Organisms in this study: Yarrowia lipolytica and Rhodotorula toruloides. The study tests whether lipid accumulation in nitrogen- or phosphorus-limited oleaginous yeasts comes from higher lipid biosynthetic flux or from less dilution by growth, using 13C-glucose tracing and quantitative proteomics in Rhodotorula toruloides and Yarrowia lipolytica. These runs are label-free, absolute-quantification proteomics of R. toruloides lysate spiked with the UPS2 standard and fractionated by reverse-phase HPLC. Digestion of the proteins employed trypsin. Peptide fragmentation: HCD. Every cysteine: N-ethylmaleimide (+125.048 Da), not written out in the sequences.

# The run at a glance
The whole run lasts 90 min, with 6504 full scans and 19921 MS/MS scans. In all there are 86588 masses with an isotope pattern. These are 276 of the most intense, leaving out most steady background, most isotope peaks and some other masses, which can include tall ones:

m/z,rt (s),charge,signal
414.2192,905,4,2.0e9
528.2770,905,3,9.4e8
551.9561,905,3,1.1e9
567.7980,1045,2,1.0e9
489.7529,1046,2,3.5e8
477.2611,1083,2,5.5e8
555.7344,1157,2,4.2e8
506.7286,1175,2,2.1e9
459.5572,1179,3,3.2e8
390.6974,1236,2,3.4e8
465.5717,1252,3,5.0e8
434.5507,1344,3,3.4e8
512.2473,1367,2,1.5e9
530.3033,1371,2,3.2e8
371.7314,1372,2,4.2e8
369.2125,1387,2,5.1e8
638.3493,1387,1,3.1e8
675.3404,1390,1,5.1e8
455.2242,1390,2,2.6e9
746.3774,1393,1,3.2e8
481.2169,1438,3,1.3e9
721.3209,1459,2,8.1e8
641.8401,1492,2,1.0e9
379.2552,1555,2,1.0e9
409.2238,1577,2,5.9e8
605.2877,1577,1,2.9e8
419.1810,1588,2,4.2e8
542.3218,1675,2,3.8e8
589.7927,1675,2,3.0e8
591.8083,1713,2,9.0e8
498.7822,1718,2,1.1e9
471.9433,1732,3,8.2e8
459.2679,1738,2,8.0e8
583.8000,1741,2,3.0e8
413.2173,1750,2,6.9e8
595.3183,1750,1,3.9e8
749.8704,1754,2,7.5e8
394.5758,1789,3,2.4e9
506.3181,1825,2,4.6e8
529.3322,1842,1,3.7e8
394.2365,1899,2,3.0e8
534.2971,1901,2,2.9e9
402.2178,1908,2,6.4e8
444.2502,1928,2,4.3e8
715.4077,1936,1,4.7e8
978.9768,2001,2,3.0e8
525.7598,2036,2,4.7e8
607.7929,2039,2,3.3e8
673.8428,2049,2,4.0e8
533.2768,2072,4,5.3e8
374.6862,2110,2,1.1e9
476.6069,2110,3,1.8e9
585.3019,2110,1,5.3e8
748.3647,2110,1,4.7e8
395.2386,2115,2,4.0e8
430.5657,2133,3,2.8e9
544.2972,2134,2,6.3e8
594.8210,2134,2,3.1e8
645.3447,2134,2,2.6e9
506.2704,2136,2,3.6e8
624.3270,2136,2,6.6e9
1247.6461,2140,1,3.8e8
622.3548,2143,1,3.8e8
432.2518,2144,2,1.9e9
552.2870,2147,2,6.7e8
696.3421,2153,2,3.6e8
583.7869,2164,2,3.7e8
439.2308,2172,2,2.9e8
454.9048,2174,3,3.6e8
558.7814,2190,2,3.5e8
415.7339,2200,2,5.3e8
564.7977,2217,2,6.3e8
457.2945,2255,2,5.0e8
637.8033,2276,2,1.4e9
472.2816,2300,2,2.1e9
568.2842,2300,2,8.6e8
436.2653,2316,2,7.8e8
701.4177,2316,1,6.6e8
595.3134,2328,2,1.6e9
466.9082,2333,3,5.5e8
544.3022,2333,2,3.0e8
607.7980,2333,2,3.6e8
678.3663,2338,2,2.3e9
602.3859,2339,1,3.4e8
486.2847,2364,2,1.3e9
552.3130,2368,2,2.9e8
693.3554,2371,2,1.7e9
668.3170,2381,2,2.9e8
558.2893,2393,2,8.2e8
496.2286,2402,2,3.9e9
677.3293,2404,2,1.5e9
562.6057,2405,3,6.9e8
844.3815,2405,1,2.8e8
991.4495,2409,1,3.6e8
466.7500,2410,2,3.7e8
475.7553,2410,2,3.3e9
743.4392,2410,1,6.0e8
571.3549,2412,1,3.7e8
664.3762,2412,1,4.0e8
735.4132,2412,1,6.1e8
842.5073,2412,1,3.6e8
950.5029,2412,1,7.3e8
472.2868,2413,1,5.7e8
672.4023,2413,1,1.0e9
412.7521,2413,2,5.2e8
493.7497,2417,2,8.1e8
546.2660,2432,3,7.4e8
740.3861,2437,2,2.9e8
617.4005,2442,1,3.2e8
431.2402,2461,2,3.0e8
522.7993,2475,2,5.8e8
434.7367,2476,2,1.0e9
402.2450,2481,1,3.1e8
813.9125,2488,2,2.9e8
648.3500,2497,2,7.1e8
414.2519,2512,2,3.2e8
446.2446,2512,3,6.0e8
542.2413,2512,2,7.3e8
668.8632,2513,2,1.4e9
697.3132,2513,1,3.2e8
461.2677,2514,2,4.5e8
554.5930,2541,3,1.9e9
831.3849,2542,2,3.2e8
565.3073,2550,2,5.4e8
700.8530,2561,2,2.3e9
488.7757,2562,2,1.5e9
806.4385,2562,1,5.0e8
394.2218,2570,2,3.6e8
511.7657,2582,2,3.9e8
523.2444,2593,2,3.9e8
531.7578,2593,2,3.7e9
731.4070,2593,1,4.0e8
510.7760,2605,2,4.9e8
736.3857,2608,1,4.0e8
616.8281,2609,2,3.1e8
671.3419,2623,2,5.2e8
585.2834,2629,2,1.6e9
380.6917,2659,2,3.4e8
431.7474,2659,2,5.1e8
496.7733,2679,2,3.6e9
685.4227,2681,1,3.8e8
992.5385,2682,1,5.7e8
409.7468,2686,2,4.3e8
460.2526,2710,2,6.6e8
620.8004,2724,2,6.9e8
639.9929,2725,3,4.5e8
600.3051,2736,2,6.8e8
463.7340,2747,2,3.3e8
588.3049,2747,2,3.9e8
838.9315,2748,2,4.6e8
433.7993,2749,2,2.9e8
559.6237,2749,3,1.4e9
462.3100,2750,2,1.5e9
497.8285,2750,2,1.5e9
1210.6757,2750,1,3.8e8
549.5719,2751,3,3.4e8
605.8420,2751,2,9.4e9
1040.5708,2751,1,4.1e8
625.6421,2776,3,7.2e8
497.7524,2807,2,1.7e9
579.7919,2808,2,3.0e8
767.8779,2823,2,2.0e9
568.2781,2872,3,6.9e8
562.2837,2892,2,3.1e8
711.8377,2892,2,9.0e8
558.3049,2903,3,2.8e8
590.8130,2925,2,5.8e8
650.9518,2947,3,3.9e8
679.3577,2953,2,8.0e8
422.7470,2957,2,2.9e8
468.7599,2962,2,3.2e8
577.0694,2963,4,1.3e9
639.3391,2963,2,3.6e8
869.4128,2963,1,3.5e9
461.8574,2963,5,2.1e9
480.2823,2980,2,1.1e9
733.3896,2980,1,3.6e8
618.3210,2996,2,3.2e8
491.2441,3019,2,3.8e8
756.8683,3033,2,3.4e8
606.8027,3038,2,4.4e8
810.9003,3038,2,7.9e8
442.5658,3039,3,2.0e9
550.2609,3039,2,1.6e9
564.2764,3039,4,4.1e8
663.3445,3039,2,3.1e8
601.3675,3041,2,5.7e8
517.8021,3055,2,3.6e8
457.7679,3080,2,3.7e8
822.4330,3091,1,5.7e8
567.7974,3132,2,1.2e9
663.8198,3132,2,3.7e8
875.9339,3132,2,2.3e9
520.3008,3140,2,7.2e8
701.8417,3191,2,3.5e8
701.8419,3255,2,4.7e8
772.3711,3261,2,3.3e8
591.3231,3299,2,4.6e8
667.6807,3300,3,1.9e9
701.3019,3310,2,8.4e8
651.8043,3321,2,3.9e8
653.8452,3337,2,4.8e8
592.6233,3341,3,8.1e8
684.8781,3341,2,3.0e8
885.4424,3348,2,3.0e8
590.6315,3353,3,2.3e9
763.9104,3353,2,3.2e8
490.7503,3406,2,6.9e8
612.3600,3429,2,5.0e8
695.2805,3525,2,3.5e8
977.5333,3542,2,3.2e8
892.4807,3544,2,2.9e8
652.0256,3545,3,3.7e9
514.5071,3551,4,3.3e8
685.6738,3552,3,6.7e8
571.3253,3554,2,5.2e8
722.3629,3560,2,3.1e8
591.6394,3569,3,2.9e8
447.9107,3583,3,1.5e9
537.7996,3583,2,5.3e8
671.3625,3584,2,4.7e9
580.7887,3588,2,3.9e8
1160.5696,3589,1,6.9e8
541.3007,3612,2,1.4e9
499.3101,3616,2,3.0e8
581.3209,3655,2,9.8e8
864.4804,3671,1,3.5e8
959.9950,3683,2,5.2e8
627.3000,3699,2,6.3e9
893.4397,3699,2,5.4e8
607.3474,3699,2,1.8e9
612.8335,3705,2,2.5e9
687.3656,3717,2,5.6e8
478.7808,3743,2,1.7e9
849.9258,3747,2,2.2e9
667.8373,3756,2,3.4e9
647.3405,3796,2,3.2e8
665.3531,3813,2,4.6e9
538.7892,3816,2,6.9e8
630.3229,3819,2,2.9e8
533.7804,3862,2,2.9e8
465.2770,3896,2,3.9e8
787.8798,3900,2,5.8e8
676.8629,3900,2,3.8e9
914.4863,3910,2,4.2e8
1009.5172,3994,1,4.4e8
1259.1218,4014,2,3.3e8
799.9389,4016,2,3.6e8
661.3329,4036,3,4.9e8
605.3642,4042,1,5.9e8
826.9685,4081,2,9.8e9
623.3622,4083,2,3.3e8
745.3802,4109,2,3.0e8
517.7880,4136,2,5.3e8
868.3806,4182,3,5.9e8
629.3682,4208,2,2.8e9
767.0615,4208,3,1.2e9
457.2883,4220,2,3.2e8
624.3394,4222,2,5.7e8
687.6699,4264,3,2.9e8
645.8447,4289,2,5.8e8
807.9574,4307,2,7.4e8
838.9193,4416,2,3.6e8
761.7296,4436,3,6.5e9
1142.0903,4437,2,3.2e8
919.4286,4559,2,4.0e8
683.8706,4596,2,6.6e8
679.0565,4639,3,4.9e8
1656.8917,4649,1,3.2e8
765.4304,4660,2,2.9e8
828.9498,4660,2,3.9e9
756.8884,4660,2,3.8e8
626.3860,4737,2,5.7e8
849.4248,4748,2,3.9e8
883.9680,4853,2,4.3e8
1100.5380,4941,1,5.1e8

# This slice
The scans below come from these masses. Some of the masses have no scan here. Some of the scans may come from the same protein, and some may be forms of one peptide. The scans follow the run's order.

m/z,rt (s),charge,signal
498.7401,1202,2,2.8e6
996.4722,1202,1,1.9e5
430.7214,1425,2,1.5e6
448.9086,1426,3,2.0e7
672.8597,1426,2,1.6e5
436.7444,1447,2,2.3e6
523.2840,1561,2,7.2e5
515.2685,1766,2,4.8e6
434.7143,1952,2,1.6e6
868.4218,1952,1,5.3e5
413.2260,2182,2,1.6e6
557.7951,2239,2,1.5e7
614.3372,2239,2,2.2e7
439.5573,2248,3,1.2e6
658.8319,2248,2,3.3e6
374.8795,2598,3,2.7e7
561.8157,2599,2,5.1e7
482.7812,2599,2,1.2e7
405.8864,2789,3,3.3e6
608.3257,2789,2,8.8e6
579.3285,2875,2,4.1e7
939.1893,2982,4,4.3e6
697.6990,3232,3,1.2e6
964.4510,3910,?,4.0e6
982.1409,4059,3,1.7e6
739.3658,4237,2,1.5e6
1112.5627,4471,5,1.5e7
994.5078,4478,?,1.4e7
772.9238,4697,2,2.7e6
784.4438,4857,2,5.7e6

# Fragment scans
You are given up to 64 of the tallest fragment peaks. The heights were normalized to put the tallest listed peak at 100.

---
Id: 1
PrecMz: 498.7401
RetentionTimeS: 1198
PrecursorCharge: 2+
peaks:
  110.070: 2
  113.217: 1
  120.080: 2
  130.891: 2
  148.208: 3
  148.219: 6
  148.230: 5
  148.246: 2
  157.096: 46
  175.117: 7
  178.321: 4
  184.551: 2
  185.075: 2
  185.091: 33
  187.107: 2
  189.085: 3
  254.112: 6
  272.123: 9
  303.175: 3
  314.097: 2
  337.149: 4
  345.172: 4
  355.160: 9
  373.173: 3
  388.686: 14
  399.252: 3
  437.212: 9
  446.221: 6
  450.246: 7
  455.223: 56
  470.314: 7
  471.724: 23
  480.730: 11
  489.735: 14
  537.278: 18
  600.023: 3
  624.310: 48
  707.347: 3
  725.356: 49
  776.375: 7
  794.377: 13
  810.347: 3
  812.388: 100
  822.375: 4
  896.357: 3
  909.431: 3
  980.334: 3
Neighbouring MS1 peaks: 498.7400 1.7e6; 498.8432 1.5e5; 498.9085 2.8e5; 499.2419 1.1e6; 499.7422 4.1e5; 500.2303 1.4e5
Assignment: SPSTSSFQR 0.99
Identified fragments: 120.080: Imm-F | 157.096: a2 | 175.117: y1 | 185.091: b2 | 189.085: internal ST | 254.112: b3-18 | 272.123: b3 | 303.175: y2 | 355.160: b4-18 | 373.173: b4 | 446.221: y8-18(2+) | 450.246: y3 | 455.223: y8(2+) | 489.735: precursor-18(2+) | 537.278: y4 | 624.310: y5 | 707.347: y6-18 | 725.356: y6 | 794.377: y7-18 | 812.388: y7 | 822.375: b8 | 909.431: y8

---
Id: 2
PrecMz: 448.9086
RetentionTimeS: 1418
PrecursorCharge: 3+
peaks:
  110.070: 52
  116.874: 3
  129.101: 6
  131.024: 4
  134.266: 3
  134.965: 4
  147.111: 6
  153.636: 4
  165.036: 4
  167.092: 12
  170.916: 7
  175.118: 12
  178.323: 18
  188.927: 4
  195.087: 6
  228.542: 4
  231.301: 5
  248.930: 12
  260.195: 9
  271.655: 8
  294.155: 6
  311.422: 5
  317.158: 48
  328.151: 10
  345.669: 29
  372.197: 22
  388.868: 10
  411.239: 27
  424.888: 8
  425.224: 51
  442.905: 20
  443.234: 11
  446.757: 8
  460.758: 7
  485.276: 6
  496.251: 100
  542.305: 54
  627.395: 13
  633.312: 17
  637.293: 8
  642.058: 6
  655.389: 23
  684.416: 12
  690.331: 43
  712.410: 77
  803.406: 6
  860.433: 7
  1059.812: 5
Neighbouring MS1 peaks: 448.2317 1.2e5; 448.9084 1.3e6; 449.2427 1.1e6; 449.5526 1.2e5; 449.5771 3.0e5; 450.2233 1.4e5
Assignment: RSQLGLGHAYSR 0.99
Identified fragments: 110.070: Imm-H | 167.092: internal GH-28 | 175.118: y1 | 195.087: internal GH | 271.655: b5(2+) | 317.158: y5(2+) | 345.669: y6(2+) | 372.197: b3 | 442.905: precursor-18(3+) | 443.234: precursor-17(3+) | 460.758: b9(2+) | 485.276: b4 | 496.251: y4 | 542.305: b5 | 627.395: a6 | 633.312: y5 | 655.389: b6 | 684.416: a7 | 690.331: y6 | 712.410: b7 | 803.406: y7 | 860.433: y8

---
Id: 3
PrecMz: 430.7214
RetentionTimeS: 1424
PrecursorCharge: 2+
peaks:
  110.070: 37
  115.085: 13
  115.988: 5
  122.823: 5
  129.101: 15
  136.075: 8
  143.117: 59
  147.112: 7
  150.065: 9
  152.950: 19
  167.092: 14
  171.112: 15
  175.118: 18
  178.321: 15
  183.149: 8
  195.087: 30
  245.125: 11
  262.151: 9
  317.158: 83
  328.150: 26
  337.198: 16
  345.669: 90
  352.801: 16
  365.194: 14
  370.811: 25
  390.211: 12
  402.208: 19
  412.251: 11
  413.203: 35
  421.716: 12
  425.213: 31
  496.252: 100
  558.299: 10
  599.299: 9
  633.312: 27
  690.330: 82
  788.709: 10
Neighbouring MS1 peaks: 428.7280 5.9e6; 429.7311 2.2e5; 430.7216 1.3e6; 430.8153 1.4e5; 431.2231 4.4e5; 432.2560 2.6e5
Against scan 2, this peptide measures about 484.28 Da lighter. The two peak together, so the shorter may have broken off the longer in the ion source. Shared peaks include scan 2's y1, y4, y5, y5(2+), y6 and y6(2+). Shifted by that mass: that scan's b6 to 171.112 (b2 here).
Assignment: GLGHAYSR 0.99
Identified fragments: 110.070: Imm-H | 136.075: Imm-Y | 143.117: a2 | 167.092: internal GH-28 | 171.112: b2 | 175.118: y1 | 195.087: internal GH | 245.125: y2-17 | 262.151: y2 | 317.158: y5(2+) | 337.198: a4 | 345.669: y6(2+) | 365.194: b4 | 402.208: y7(2+) | 421.716: precursor-18(2+) | 425.213: y3 | 496.252: y4 | 599.299: b6 | 633.312: y5 | 690.330: y6

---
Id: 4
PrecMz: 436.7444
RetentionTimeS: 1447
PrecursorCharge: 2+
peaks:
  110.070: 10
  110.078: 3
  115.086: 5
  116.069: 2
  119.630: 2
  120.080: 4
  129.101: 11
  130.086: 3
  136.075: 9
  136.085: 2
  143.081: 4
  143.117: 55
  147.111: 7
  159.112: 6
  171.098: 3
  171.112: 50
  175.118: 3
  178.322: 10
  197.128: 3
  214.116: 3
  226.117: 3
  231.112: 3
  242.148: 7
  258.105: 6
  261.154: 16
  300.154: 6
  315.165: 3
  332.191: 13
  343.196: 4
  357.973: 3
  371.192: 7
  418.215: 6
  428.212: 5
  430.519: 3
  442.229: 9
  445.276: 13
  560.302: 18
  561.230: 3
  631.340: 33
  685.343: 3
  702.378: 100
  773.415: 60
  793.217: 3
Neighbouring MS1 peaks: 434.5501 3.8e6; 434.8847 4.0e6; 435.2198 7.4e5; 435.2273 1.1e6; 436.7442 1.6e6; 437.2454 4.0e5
Assignment: VAAADLANK 0.99
Identified fragments: 115.086: internal AA-28 | 129.101: y1-18 | 130.086: y1-17 | 143.081: internal AA | 143.117: a2 | 147.111: y1 | 171.112: b2 | 214.116: internal AAA | 242.148: b3 | 258.105: internal AAD | 261.154: y2 | 300.154: internal ADL | 315.165: y3-17 | 332.191: y3 | 371.192: internal AADL | 428.212: b5 | 445.276: y4 | 560.302: y5 | 631.340: y6 | 685.343: y7-17 | 702.378: y7 | 773.415: y8

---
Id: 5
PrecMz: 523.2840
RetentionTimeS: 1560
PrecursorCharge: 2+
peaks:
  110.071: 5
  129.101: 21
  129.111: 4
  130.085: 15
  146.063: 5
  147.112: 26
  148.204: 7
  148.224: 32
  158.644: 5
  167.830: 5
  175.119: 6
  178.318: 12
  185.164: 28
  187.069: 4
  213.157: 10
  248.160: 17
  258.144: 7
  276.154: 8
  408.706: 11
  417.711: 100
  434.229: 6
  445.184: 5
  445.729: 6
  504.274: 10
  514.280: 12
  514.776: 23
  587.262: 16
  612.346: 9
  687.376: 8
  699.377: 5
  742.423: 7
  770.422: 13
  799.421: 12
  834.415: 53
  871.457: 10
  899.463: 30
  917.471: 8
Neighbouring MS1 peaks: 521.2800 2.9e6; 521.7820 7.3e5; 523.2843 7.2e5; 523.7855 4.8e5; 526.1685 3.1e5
Assignment: unidentified

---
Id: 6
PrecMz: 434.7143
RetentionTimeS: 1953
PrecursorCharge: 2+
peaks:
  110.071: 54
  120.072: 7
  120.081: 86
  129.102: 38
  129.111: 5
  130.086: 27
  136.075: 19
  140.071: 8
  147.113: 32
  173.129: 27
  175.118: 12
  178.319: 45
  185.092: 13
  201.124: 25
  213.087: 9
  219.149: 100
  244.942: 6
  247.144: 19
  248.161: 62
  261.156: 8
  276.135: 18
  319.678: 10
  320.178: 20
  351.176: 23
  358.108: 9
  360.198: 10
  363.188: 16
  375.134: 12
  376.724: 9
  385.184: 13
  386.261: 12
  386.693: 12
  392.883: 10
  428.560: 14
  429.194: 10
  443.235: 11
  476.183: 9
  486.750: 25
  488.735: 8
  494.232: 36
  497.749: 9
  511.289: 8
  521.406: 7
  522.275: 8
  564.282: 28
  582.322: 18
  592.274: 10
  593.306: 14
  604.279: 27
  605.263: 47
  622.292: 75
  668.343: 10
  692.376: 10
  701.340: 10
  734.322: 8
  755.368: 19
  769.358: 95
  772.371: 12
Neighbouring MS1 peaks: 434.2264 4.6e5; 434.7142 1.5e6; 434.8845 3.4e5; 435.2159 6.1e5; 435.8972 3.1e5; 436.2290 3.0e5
Assignment: VFQMDTK 0.99
Identified fragments: 120.081: Imm-F | 129.102: y1-18 | 130.086: y1-17 | 147.113: y1 | 219.149: a2 | 247.144: b2 | 248.161: y2 | 276.135: internal FQ | 363.188: y3 | 375.134: internal QMD | 385.184: y6(2+) | 476.183: internal QMDT | 494.232: y4 | 604.279: y5-18 | 605.263: y5-17 | 622.292: y5 | 769.358: y6

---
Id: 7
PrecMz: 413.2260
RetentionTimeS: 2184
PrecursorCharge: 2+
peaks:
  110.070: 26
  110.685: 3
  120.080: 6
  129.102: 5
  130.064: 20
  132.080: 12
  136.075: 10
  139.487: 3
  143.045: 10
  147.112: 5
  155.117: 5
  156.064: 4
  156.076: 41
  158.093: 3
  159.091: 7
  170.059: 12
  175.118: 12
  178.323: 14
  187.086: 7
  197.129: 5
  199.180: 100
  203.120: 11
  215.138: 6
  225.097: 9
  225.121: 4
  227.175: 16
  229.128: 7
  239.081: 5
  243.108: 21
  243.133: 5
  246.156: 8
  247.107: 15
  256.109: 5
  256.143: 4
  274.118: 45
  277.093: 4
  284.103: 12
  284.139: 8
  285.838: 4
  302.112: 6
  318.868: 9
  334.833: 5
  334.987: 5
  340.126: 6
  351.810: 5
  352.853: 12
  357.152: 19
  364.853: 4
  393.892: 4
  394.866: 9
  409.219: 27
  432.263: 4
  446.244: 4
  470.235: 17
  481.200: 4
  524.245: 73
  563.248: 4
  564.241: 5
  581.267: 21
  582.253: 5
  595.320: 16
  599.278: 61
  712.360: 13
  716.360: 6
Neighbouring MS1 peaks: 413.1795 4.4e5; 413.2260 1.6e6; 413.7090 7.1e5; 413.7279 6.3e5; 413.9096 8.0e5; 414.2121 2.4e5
Assignment: LIEINSH 0.99
Identified fragments: 110.070: Imm-H | 156.076: y1 | 199.180: a2 | 215.138: internal IE-28 | 225.097: y2-18 | 225.121: internal IE-18 | 227.175: b2 | 243.108: y2 | 243.133: internal IE | 340.126: y3-17 | 357.152: y3 | 470.235: y4 | 581.267: y5-18 | 582.253: y5-17 | 599.278: y5 | 712.360: y6

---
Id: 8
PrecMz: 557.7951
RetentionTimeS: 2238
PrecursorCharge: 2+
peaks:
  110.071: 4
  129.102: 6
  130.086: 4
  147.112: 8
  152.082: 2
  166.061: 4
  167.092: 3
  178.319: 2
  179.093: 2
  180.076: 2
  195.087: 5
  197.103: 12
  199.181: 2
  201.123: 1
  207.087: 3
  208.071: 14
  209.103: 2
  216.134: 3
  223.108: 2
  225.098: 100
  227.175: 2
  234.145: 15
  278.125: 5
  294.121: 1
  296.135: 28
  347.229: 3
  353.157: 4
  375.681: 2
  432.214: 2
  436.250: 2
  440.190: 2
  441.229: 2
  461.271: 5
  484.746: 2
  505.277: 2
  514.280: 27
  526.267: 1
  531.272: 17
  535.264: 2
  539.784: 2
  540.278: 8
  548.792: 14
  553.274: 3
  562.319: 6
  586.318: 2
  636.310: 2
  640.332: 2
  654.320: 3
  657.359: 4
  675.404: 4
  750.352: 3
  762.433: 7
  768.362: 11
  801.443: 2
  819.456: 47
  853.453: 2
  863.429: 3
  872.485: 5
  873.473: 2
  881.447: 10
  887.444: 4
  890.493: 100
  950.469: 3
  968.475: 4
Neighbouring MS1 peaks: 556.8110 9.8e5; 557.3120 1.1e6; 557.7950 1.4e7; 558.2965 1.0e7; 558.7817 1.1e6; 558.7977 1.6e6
Assignment: SHAGSLTNLSK 0.99
Identified fragments: 110.071: Imm-H | 129.102: y1-18 | 130.086: y1-17 | 147.112: y1 | 197.103: a2 | 201.123: internal SL | 207.087: b2-18 | 209.103: internal HA | 216.134: y2-18 | 225.098: b2 | 234.145: y2 | 278.125: b3-18 | 296.135: b3 | 347.229: y3 | 353.157: b4 | 375.681: b8-18(2+) | 440.190: b5 | 441.229: b9(2+) | 461.271: y4 | 484.746: b10(2+) | 505.277: y10-18(2+) | 514.280: y10(2+) | 535.264: b6-18 | 548.792: precursor-18(2+) | 553.274: b6 | 562.319: y5 | 636.310: b7-18 | 654.320: b7 | 675.404: y6 | 750.352: b8-18 | 762.433: y7 | 768.362: b8 | 801.443: y8-18 | 819.456: y8 | 853.453: a9 | 863.429: b9-18 | 872.485: y9-18 | 873.473: y9-17 | 881.447: b9 | 890.493: y9 | 950.469: b10-18 | 968.475: b10

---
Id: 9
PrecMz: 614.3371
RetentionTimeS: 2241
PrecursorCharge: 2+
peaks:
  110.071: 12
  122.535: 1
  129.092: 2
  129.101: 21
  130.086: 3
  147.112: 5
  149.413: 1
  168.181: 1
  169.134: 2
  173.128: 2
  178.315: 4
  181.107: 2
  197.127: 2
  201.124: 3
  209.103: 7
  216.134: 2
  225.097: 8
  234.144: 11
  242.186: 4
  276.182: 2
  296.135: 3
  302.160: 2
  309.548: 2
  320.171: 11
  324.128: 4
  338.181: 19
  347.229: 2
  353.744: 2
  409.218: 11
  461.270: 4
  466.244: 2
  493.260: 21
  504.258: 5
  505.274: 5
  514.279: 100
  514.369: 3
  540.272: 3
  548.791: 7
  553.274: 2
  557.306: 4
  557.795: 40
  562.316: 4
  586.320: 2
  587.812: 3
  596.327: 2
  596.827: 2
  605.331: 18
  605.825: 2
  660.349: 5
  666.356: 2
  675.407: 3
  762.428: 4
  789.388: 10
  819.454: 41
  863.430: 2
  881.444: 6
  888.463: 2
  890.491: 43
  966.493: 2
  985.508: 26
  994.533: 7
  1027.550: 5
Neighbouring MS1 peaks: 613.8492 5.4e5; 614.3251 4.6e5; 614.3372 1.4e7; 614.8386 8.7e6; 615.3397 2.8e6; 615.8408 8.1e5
Compared with scan 8, this peptide measures about 113.08 Da heavier. The two peak together, so the shorter may have broken off the longer in the ion source. Recurring here: scan 8's y3, y4, y5, y6, y7, y8, y9 and y10(2+). Shifted by that mass: scan 8's b2 to 338.181 (b3 here), b3 to 409.218 (b4 here), b4 to 466.244 (b5 here), b5 to 553.274 (b6 here), b6 to 666.356 (b7 here).
Assignment: ISHAGSLTNLSK 0.99
Identified fragments: 110.071: Imm-H | 129.101: y1-18 | 130.086: y1-17 | 147.112: y1 | 173.128: a2 | 181.107: internal HA-28 | 201.124: b2 | 209.103: internal HA | 216.134: y2-18 | 225.097: internal SH | 234.144: y2 | 296.135: internal SHA | 320.171: b3-18 | 338.181: b3 | 347.229: y3 | 409.218: b4 | 461.270: y4 | 466.244: b5 | 505.274: y10-18(2+) | 514.279: y10(2+) | 548.791: y11-18(2+) | 553.274: b6 | 557.795: y11(2+) | 562.316: y5 | 605.331: precursor-18(2+) | 605.825: precursor-17(2+) | 666.356: b7 | 675.407: y6 | 762.428: y7 | 819.454: y8 | 863.430: b9-18 | 881.444: b9 | 890.491: y9 | 994.533: b10 | 1027.550: y10

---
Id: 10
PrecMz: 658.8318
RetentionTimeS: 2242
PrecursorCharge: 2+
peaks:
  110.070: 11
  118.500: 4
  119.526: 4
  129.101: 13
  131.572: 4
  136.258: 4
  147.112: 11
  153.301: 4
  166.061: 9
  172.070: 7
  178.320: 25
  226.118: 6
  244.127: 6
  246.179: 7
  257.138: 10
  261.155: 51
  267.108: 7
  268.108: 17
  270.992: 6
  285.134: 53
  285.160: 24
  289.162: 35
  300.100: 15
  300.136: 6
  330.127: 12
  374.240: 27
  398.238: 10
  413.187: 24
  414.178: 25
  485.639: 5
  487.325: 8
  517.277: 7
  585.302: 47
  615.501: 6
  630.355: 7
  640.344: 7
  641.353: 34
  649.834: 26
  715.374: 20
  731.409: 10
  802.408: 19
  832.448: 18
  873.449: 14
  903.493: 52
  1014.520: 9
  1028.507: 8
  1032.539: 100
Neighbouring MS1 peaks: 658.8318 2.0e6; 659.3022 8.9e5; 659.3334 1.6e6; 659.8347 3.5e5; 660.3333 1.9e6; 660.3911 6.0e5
Assignment: FHEATTLIDNR 0.99
Identified fragments: 110.070: Imm-H | 257.138: a2 | 267.108: internal HE | 285.134: b2 | 289.162: y2 | 414.178: b3 | 517.277: y4 | 585.302: y10(2+) | 630.355: y5 | 649.834: precursor-18(2+) | 731.409: y6 | 832.448: y7 | 903.493: y8 | 1014.520: y9-18 | 1028.507: b9 | 1032.539: y9

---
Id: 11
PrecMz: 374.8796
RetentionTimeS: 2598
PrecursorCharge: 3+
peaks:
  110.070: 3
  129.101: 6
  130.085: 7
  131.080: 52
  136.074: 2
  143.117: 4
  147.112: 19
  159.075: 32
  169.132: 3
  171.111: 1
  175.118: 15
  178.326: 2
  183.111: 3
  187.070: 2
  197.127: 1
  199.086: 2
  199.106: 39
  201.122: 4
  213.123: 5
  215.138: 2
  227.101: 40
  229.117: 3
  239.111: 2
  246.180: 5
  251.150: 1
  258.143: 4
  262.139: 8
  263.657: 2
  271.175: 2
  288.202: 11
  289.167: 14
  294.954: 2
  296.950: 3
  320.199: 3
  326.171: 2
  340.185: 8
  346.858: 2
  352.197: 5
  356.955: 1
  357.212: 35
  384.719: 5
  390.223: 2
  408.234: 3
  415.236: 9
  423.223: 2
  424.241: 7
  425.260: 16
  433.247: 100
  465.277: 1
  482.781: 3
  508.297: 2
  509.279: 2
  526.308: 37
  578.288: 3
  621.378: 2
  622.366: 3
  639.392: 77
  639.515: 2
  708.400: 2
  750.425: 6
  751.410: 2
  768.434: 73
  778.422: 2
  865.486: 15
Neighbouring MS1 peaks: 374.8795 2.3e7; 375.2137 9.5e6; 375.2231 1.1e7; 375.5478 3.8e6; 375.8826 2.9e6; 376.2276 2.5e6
Assignment: SAVPELTHLR 0.99
Identified fragments: 110.070: Imm-H | 131.080: a2 | 143.117: internal AV-28 | 159.075: b2 | 169.132: internal VP-28 | 171.111: internal AV | 175.118: y1 | 197.127: internal VP | 199.106: internal PE-28 | 215.138: internal LT | 227.101: internal PE | 239.111: internal TH | 251.150: internal HL | 258.143: b3 | 263.657: y4(2+) | 271.175: y2-17 | 288.202: y2 | 289.167: y7(3+) | 320.199: y5(2+) | 326.171: internal VPE | 340.185: internal PEL | 352.197: internal LTH | 384.719: y6(2+) | 408.234: y3-17 | 424.241: y7-18(2+) | 425.260: y3 | 433.247: y7(2+) | 465.277: internal LTHL | 482.781: y8(2+) | 508.297: y4-18 | 509.279: y4-17 | 526.308: y4 | 578.288: internal PELTH | 621.378: y5-18 | 622.366: y5-17 | 639.392: y5 | 750.425: y6-18 | 751.410: y6-17 | 768.434: y6 | 865.486: y7

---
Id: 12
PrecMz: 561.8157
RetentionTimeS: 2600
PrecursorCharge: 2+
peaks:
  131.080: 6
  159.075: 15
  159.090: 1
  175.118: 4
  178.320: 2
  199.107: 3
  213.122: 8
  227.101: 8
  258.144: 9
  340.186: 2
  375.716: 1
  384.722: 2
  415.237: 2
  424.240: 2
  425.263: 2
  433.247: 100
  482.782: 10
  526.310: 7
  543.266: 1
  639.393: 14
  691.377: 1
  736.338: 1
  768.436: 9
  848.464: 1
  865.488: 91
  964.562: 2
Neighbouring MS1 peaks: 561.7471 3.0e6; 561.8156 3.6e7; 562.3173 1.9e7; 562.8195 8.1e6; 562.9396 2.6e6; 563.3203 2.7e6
Same neutral mass as scan 11, at another charge and at about the same time. Shared peaks include scan 11's y3, y4, y5, y6, y6(2+), y7, y7(2+) and y8(2+).
Assignment: SAVPELTHLR 0.99
Identified fragments: 131.080: a2 | 159.075: b2 | 175.118: y1 | 199.107: internal PE-28 | 227.101: internal PE | 258.144: b3 | 340.186: internal PEL | 375.716: y6-18(2+) | 384.722: y6(2+) | 424.240: y7-18(2+) | 425.263: y3 | 433.247: y7(2+) | 482.782: y8(2+) | 526.310: y4 | 639.393: y5 | 691.377: internal PELTHL | 768.436: y6 | 848.464: y7-17 | 865.488: y7 | 964.562: y8

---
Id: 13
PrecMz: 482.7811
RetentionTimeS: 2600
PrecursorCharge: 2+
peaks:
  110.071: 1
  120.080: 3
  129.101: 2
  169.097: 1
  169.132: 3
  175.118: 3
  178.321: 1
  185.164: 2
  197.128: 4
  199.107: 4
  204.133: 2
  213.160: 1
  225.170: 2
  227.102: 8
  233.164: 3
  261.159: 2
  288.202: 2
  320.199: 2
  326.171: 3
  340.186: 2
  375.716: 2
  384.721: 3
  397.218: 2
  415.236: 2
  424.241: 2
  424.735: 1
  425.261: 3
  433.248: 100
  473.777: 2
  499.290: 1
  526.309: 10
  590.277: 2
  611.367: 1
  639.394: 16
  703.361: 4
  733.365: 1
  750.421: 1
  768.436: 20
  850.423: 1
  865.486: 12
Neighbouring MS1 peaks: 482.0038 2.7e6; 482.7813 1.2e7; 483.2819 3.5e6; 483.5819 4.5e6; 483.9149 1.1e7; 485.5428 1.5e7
Relative to scan 12, this peptide measures about 158.07 Da lighter. The two peak together, so the shorter may have broken off the longer in the ion source. Shared peaks include that scan's y1, y3, y4, y5, y6, y6(2+), y7 and y7(2+).
Assignment: VPELTHLR 0.99
Identified fragments: 110.071: Imm-H | 169.132: a2 | 175.118: y1 | 197.128: b2 | 199.107: internal PE-28 | 227.102: internal PE | 288.202: y2 | 320.199: y5(2+) | 326.171: b3 | 340.186: internal PEL | 375.716: y6-18(2+) | 384.721: y6(2+) | 424.241: y7-18(2+) | 424.735: y7-17(2+) | 425.261: y3 | 433.248: y7(2+) | 473.777: precursor-18(2+) | 526.309: y4 | 639.394: y5 | 750.421: y6-18 | 768.436: y6 | 865.486: y7

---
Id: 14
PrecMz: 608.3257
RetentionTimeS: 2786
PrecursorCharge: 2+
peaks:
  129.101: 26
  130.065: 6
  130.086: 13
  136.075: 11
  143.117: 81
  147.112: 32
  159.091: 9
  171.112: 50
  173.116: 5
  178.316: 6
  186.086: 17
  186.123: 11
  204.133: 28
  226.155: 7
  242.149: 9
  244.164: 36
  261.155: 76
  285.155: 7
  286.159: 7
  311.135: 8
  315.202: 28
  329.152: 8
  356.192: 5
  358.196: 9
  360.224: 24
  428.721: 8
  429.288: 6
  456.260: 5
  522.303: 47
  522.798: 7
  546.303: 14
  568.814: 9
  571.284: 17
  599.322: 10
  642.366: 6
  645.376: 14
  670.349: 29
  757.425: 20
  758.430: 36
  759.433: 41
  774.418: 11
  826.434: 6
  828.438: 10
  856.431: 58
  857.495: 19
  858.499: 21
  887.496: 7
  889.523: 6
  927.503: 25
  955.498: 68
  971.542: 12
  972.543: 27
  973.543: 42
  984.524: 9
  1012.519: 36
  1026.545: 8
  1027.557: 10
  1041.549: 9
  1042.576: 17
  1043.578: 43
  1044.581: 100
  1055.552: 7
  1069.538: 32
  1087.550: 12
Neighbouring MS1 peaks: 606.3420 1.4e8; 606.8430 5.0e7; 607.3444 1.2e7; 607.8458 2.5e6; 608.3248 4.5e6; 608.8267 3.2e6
Assignment: GDRIEVWVGGK 0.99
Identified fragments: 129.101: y1-18 | 130.086: y1-17 | 147.112: y1 | 159.091: Imm-W | 186.123: y2-18 | 204.133: y2 | 261.155: y3 | 329.152: b3 | 360.224: y4 | 428.721: b7(2+) | 522.303: y9(2+) | 546.303: y5 | 571.284: b5 | 599.322: precursor-18(2+) | 645.376: y6 | 670.349: b6 | 774.418: y7 | 828.438: a7 | 856.431: b7 | 887.496: y8 | 927.503: a8 | 955.498: b8 | 984.524: a9 | 1012.519: b9 | 1041.549: a10 | 1069.538: b10

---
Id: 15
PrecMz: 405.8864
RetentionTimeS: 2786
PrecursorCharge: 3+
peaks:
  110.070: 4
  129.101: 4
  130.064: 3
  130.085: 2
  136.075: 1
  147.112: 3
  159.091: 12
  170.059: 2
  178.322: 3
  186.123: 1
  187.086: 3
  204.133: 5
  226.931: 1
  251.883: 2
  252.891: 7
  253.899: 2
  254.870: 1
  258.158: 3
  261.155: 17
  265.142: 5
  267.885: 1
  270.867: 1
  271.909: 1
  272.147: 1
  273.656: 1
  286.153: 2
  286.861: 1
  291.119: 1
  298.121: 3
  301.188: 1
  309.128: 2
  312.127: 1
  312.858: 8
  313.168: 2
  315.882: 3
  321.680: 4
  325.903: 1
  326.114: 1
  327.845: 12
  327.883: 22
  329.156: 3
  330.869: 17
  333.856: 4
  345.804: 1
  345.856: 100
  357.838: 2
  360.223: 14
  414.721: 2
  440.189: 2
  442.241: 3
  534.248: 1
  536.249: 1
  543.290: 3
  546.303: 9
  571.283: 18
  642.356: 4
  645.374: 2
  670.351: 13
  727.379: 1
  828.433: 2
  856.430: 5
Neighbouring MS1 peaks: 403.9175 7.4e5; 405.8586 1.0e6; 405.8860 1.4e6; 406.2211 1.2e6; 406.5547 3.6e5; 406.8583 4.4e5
Same neutral mass as scan 14, in a different charge state and at about the same time. Recurring here: scan 14's b6, b7, y1, y2, y3, y4, y5 and y6.
Assignment: GDRIEVWVGGK 0.99
Identified fragments: 129.101: y1-18 | 130.085: y1-17 | 147.112: y1 | 159.091: Imm-W | 186.123: y2-18 | 204.133: y2 | 261.155: y3 | 265.142: y5-17(2+) | 273.656: y5(2+) | 312.127: b3-17 | 329.156: b3 | 360.223: y4 | 442.241: b4 | 543.290: a5 | 546.303: y5 | 571.283: b5 | 642.356: a6 | 645.374: y6 | 670.351: b6 | 828.433: a7 | 856.430: b7

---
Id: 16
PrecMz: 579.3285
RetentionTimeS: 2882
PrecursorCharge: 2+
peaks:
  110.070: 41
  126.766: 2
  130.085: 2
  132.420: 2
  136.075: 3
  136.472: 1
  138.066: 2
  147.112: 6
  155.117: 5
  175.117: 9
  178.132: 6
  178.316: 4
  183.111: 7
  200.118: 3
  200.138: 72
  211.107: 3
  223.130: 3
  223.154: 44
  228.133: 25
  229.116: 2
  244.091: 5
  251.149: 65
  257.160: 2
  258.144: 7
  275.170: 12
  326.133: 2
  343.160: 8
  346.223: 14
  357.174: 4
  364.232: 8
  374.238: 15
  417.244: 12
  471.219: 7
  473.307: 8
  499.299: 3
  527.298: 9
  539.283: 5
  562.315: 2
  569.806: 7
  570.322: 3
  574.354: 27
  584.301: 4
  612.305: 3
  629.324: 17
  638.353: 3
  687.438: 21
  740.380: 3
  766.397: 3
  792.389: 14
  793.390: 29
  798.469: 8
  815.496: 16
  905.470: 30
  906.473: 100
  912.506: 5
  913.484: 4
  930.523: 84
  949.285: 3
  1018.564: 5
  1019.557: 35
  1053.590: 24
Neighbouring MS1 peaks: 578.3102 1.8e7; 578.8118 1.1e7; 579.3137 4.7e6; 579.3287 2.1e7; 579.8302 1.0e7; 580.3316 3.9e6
Assignment: NLDQLTVVQK 0.99
Identified fragments: 130.085: y1-17 | 147.112: y1 | 200.138: a2 | 211.107: b2-17 | 228.133: b2 | 257.160: y2-18 | 258.144: y2-17 | 275.170: y2 | 326.133: b3-17 | 343.160: b3 | 357.174: internal LDQ | 374.238: y3 | 471.219: b4 | 473.307: y4 | 570.322: precursor-18(2+) | 574.354: y5 | 584.301: b5 | 687.438: y6 | 798.469: y7-17 | 815.496: y7 | 912.506: y8-18 | 930.523: y8
Another precursor seems to contribute: HLLYPDIER (2+), giving 175.117: y1 | 251.149: b2 | 364.232: b3 | 417.244: y3 | 527.298: b4 | 629.324: y5 | 792.389: y6 | 905.470: y7

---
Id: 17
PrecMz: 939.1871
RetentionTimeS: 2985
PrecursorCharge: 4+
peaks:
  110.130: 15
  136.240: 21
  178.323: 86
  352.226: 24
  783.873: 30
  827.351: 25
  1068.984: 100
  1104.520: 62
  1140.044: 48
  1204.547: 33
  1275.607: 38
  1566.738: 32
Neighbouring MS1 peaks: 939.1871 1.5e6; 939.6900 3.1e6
Assignment: TATTATDRVEASAAEAAGEQQQPQDHTLGDIQEADK 0.60; alternatively another sequence or form 0.40
Identified fragments: 783.873: y14(2+) | 1068.984: y19(2+) | 1104.520: y20(2+) | 1140.044: y21(2+) | 1204.547: y22(2+) | 1275.607: b13 | 1566.738: y14

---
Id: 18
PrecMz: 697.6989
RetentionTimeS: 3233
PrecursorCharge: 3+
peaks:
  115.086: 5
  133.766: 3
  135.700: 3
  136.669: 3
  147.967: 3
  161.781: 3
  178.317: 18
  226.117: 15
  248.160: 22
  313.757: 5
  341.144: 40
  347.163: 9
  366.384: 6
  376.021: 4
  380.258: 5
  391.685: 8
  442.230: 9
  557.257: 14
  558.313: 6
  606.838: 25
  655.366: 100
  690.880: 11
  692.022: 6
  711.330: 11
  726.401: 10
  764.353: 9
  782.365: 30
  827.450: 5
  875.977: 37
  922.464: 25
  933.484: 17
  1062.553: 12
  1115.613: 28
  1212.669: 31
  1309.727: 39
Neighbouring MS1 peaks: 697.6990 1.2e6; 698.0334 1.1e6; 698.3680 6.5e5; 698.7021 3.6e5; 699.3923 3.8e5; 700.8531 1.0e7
Assignment: PQDPTTAAPPPAAIRPFDTK 0.90
Identified fragments: 226.117: b2 | 248.160: y2 | 341.144: b3 | 442.230: internal PTTAA | 558.313: y10(2+) | 606.838: y11(2+) | 655.366: y12(2+) | 690.880: y13(2+) | 692.022: precursor-17(3+) | 711.330: b7 | 726.401: y14(2+) | 764.353: b8-18 | 782.365: b8 | 827.450: y16(2+) | 875.977: y17(2+) | 922.464: b18(2+) | 933.484: y18(2+) | 1115.613: y10 | 1212.669: y11 | 1309.727: y12

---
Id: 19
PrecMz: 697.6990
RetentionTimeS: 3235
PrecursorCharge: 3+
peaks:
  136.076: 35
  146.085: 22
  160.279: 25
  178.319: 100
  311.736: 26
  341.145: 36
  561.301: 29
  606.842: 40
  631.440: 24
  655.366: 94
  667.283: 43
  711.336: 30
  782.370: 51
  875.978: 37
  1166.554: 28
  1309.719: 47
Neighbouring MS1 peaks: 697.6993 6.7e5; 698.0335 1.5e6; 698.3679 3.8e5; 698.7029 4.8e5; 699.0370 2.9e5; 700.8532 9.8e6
The same precursor as scan 18 and at about the same time. Shared peaks include that scan's b3, b7, b8, y11(2+), y12, y12(2+) and y17(2+).
Assignment: PQDPTTAAPPPAAIRPFDTK 0.60; alternatively another sequence or form 0.40
Identified fragments: 341.145: b3 | 606.842: y11(2+) | 655.366: y12(2+) | 711.336: b7 | 782.370: b8 | 875.978: y17(2+) | 1309.719: y12

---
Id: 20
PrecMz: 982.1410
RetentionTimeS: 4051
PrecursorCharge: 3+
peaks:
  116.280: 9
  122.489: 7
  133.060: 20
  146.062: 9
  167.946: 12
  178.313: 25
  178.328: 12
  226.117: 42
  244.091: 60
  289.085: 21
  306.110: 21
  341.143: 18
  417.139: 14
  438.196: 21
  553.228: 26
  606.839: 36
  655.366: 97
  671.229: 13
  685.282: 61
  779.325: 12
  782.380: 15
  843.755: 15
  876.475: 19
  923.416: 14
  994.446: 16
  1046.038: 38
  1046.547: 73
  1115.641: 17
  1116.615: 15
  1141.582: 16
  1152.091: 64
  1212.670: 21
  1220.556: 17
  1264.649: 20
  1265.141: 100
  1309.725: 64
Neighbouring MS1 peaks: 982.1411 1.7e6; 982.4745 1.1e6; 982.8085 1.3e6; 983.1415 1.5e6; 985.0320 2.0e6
Relative to scan 18, the neutral mass is about 853.33 Da heavier. Shared peaks include scan 18's y11, y11(2+), y12 and y12(2+).
Assignment: [+42.0106]-MDQPQPDPQDPTTAAPPPAAIRPFDTK 0.90
Identified fragments: 146.062: a1 | 289.085: b2 | 341.143: internal DQP | 417.139: b3 | 438.196: internal PQPD | 553.228: internal PDPQD | 606.839: y11(2+) | 655.366: y12(2+) | 1046.038: y20(2+) | 1046.547: y20(2+) 13C | 1115.641: y10 | 1152.091: y22(2+) | 1212.670: y11 | 1264.649: y24(2+) | 1309.725: y12

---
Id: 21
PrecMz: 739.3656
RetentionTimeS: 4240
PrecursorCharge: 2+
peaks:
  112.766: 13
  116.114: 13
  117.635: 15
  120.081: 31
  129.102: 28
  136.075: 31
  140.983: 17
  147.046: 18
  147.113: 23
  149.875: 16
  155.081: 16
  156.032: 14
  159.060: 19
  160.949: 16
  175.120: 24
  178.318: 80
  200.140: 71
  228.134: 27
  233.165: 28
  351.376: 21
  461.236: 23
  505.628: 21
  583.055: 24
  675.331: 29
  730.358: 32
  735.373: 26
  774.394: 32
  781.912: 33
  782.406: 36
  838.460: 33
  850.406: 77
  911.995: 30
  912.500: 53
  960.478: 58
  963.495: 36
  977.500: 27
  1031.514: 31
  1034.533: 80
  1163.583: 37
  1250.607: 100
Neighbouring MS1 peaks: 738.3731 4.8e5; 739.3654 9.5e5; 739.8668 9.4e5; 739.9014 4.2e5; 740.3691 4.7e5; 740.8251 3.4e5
Assignment: NLSEAIDNAFIDR 0.99
Identified fragments: 120.081: Imm-F | 175.120: y1 | 200.140: a2 | 228.134: b2 | 730.358: precursor-18(2+) | 735.373: y6 | 850.406: y7 | 963.495: y8 | 1034.533: y9 | 1163.583: y10 | 1250.607: y11

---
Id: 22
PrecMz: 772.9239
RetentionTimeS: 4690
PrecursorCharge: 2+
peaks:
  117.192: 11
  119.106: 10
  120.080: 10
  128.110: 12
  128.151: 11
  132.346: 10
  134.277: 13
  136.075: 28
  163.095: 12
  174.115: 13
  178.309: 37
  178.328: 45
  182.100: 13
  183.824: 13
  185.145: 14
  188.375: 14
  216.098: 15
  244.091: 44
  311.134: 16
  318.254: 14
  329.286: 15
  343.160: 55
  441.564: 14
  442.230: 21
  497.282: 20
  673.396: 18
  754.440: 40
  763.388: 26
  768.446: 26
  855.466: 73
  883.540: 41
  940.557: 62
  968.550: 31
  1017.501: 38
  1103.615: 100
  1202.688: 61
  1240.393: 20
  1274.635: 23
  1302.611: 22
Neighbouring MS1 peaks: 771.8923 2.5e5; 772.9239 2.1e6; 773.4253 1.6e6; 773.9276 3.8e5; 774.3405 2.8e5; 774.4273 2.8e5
Assignment: NEVVYGPSALLNLR 0.90
Identified fragments: 136.075: Imm-Y | 216.098: a2 | 244.091: b2 | 343.160: b3 | 442.230: b4 | 883.540: y8 | 940.557: y9 | 1103.615: y10 | 1202.688: y11

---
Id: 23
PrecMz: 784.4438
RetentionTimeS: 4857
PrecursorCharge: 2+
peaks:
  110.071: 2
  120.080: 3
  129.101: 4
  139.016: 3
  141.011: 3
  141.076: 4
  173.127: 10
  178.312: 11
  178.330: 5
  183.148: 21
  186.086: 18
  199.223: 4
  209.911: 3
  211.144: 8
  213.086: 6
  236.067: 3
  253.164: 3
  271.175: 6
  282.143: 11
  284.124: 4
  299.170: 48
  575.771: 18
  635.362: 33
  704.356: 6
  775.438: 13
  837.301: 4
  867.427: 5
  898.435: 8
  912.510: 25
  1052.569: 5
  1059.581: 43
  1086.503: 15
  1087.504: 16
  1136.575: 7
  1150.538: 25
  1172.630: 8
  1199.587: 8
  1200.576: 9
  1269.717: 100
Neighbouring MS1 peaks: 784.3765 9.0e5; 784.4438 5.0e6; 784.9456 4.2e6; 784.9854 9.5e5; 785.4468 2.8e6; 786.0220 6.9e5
Assignment: QGIPIFGAPLQVEAK 0.90
Identified fragments: 120.080: Imm-F | 129.101: y1-18 | 183.148: internal IP-28 | 186.086: b2 | 211.144: internal IP | 271.175: a3 | 282.143: b3-17 | 299.170: b3 | 635.362: y12(2+) | 775.438: precursor-18(2+) | 912.510: y9 | 1059.581: y10 | 1269.717: y12
Another precursor seems to contribute: SANIHDFIMGLPDAYNTEVGGK (3+), giving 704.356: y7 | 898.435: b8 | 1086.503: b10 | 1150.538: y11 | 1199.587: b11

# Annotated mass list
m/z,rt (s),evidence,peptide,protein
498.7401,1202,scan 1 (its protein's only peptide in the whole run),SPSTSSFQR,BY PROTMAP: gi|342321599|gb|EGU13532.1| Proteophosphoglycan ppg4 [Rhodotorula glutinis ATCC 204091] (A0A0K3CMN0) (rests on one peptide)
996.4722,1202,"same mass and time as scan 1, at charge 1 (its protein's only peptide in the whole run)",SPSTSSFQR,BY PROTMAP: gi|342321599|gb|EGU13532.1| Proteophosphoglycan ppg4 [Rhodotorula glutinis ATCC 204091] (A0A0K3CMN0) (rests on one peptide)
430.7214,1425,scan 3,GLGHAYSR,Nucleolar protein 56 (A0A061ATF1)
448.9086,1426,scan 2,RSQLGLGHAYSR,Nucleolar protein 56 (A0A061ATF1)
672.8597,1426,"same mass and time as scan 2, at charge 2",RSQLGLGHAYSR,Nucleolar protein 56 (A0A061ATF1)
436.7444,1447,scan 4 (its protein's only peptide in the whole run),VAAADLANK,H/ACA ribonucleoprotein complex subunit GAR1 (A0A511K9L0) (rests on one peptide)
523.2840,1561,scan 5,not assigned,-
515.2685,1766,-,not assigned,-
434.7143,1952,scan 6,VFQMDTK,Kinesin-like protein (A0A0K3C9B0)
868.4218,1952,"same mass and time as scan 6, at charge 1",VFQMDTK,Kinesin-like protein (A0A0K3C9B0)
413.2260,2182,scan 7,LIEINSH,RHTO0S10e02982g1_1 (A0A061BAJ0)
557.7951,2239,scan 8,SHAGSLTNLSK,Nucleolar protein 56 (A0A061ATF1)
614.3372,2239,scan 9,ISHAGSLTNLSK,Nucleolar protein 56 (A0A061ATF1)
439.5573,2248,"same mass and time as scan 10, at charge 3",FHEATTLIDNR,Phospholipid-transporting ATPase (A0A2T0A784)
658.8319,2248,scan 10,FHEATTLIDNR,Phospholipid-transporting ATPase (A0A2T0A784)
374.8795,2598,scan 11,SAVPELTHLR,Phospholipid-transporting ATPase (A0A2T0A784)
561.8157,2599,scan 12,SAVPELTHLR,Phospholipid-transporting ATPase (A0A2T0A784)
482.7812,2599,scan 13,VPELTHLR,Phospholipid-transporting ATPase (A0A2T0A784)
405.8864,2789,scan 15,GDRIEVWVGGK,BY PROTMAP: gi|472586208|gb|EMS23736.1| translation Initiation factor eIF-4e [Rhodosporidium toruloides NP11] gi|647397706|emb|CDR40942.1| RHTO0S05e09362g1_1 [Rhodosporidium toruloides] (A0A0K3CSQ7)
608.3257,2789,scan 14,GDRIEVWVGGK,BY PROTMAP: gi|472586208|gb|EMS23736.1| translation Initiation factor eIF-4e [Rhodosporidium toruloides NP11] gi|647397706|emb|CDR40942.1| RHTO0S05e09362g1_1 [Rhodosporidium toruloides] (A0A0K3CSQ7)
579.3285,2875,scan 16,NLDQLTVVQK,Kinesin-like protein (A0A0K3C9B0)
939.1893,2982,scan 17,TATTATDRVEASAAEAAGEQQQPQDHTLGDIQEADK (uncertain),"BY PROTMAP: gi|472586208|gb|EMS23736.1| translation Initiation factor eIF-4e [Rhodosporidium toruloides NP11] gi|647397706|emb|CDR40942.1| RHTO0S05e09362g1_1 [Rhodosporidium toruloides] (A0A0K3CSQ7), if the peptide is right"
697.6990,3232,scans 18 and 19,PQDPTTAAPPPAAIRPFDTK,Proteophosphoglycan ppg4 (A0A0K3CGD1)
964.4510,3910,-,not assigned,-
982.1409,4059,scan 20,[+42.0106]-MDQPQPDPQDPTTAAPPPAAIRPFDTK,Proteophosphoglycan ppg4 (A0A0K3CGD1)
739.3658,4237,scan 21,NLSEAIDNAFIDR,RHTO0S10e02982g1_1 (A0A061BAJ0)
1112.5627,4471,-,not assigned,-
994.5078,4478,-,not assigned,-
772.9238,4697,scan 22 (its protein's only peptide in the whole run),NEVVYGPSALLNLR,ribonuclease Z (A0A2T0A267) (rests on one peptide)
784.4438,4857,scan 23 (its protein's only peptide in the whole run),QGIPIFGAPLQVEAK,Nucleolar protein 16 (A0A0K3CCA9) (rests on one peptide)

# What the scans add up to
- Scans 2, 3, 8 and 9: 4 peptides of Nucleolar protein 56 (RHTO0S_05e08856g, A0A061ATF1). These scans cover residues 141-152 and 308-319 of its 510 residues.
- Scans 6 and 16: 2 peptides of Kinesin-like protein (FGENESH: predicted gene_3.616, A0A0K3C9B0). These scans cover residues 60-66 and 830-839 of its 951 residues.
- Scans 7 and 21: 2 peptides of RHTO0S10e02982g1_1 (RHTO0S_10e02982g, A0A061BAJ0). These scans cover residues 319-325 and 410-422 of its 552 residues.
- Scans 10, 11, 12 and 13: 3 peptides of Phospholipid-transporting ATPase (AAT19DRAFT_15426, A0A2T0A784). These scans cover residues 449-458 and 927-937 of its 1638 residues.
- Scans 18 and 20: 2 peptides of Proteophosphoglycan ppg4 (FGENESH: predicted gene_6.415, A0A0K3CGD1). These scans cover residues 1-27 of its 411 residues. Scan 19 may belong here too.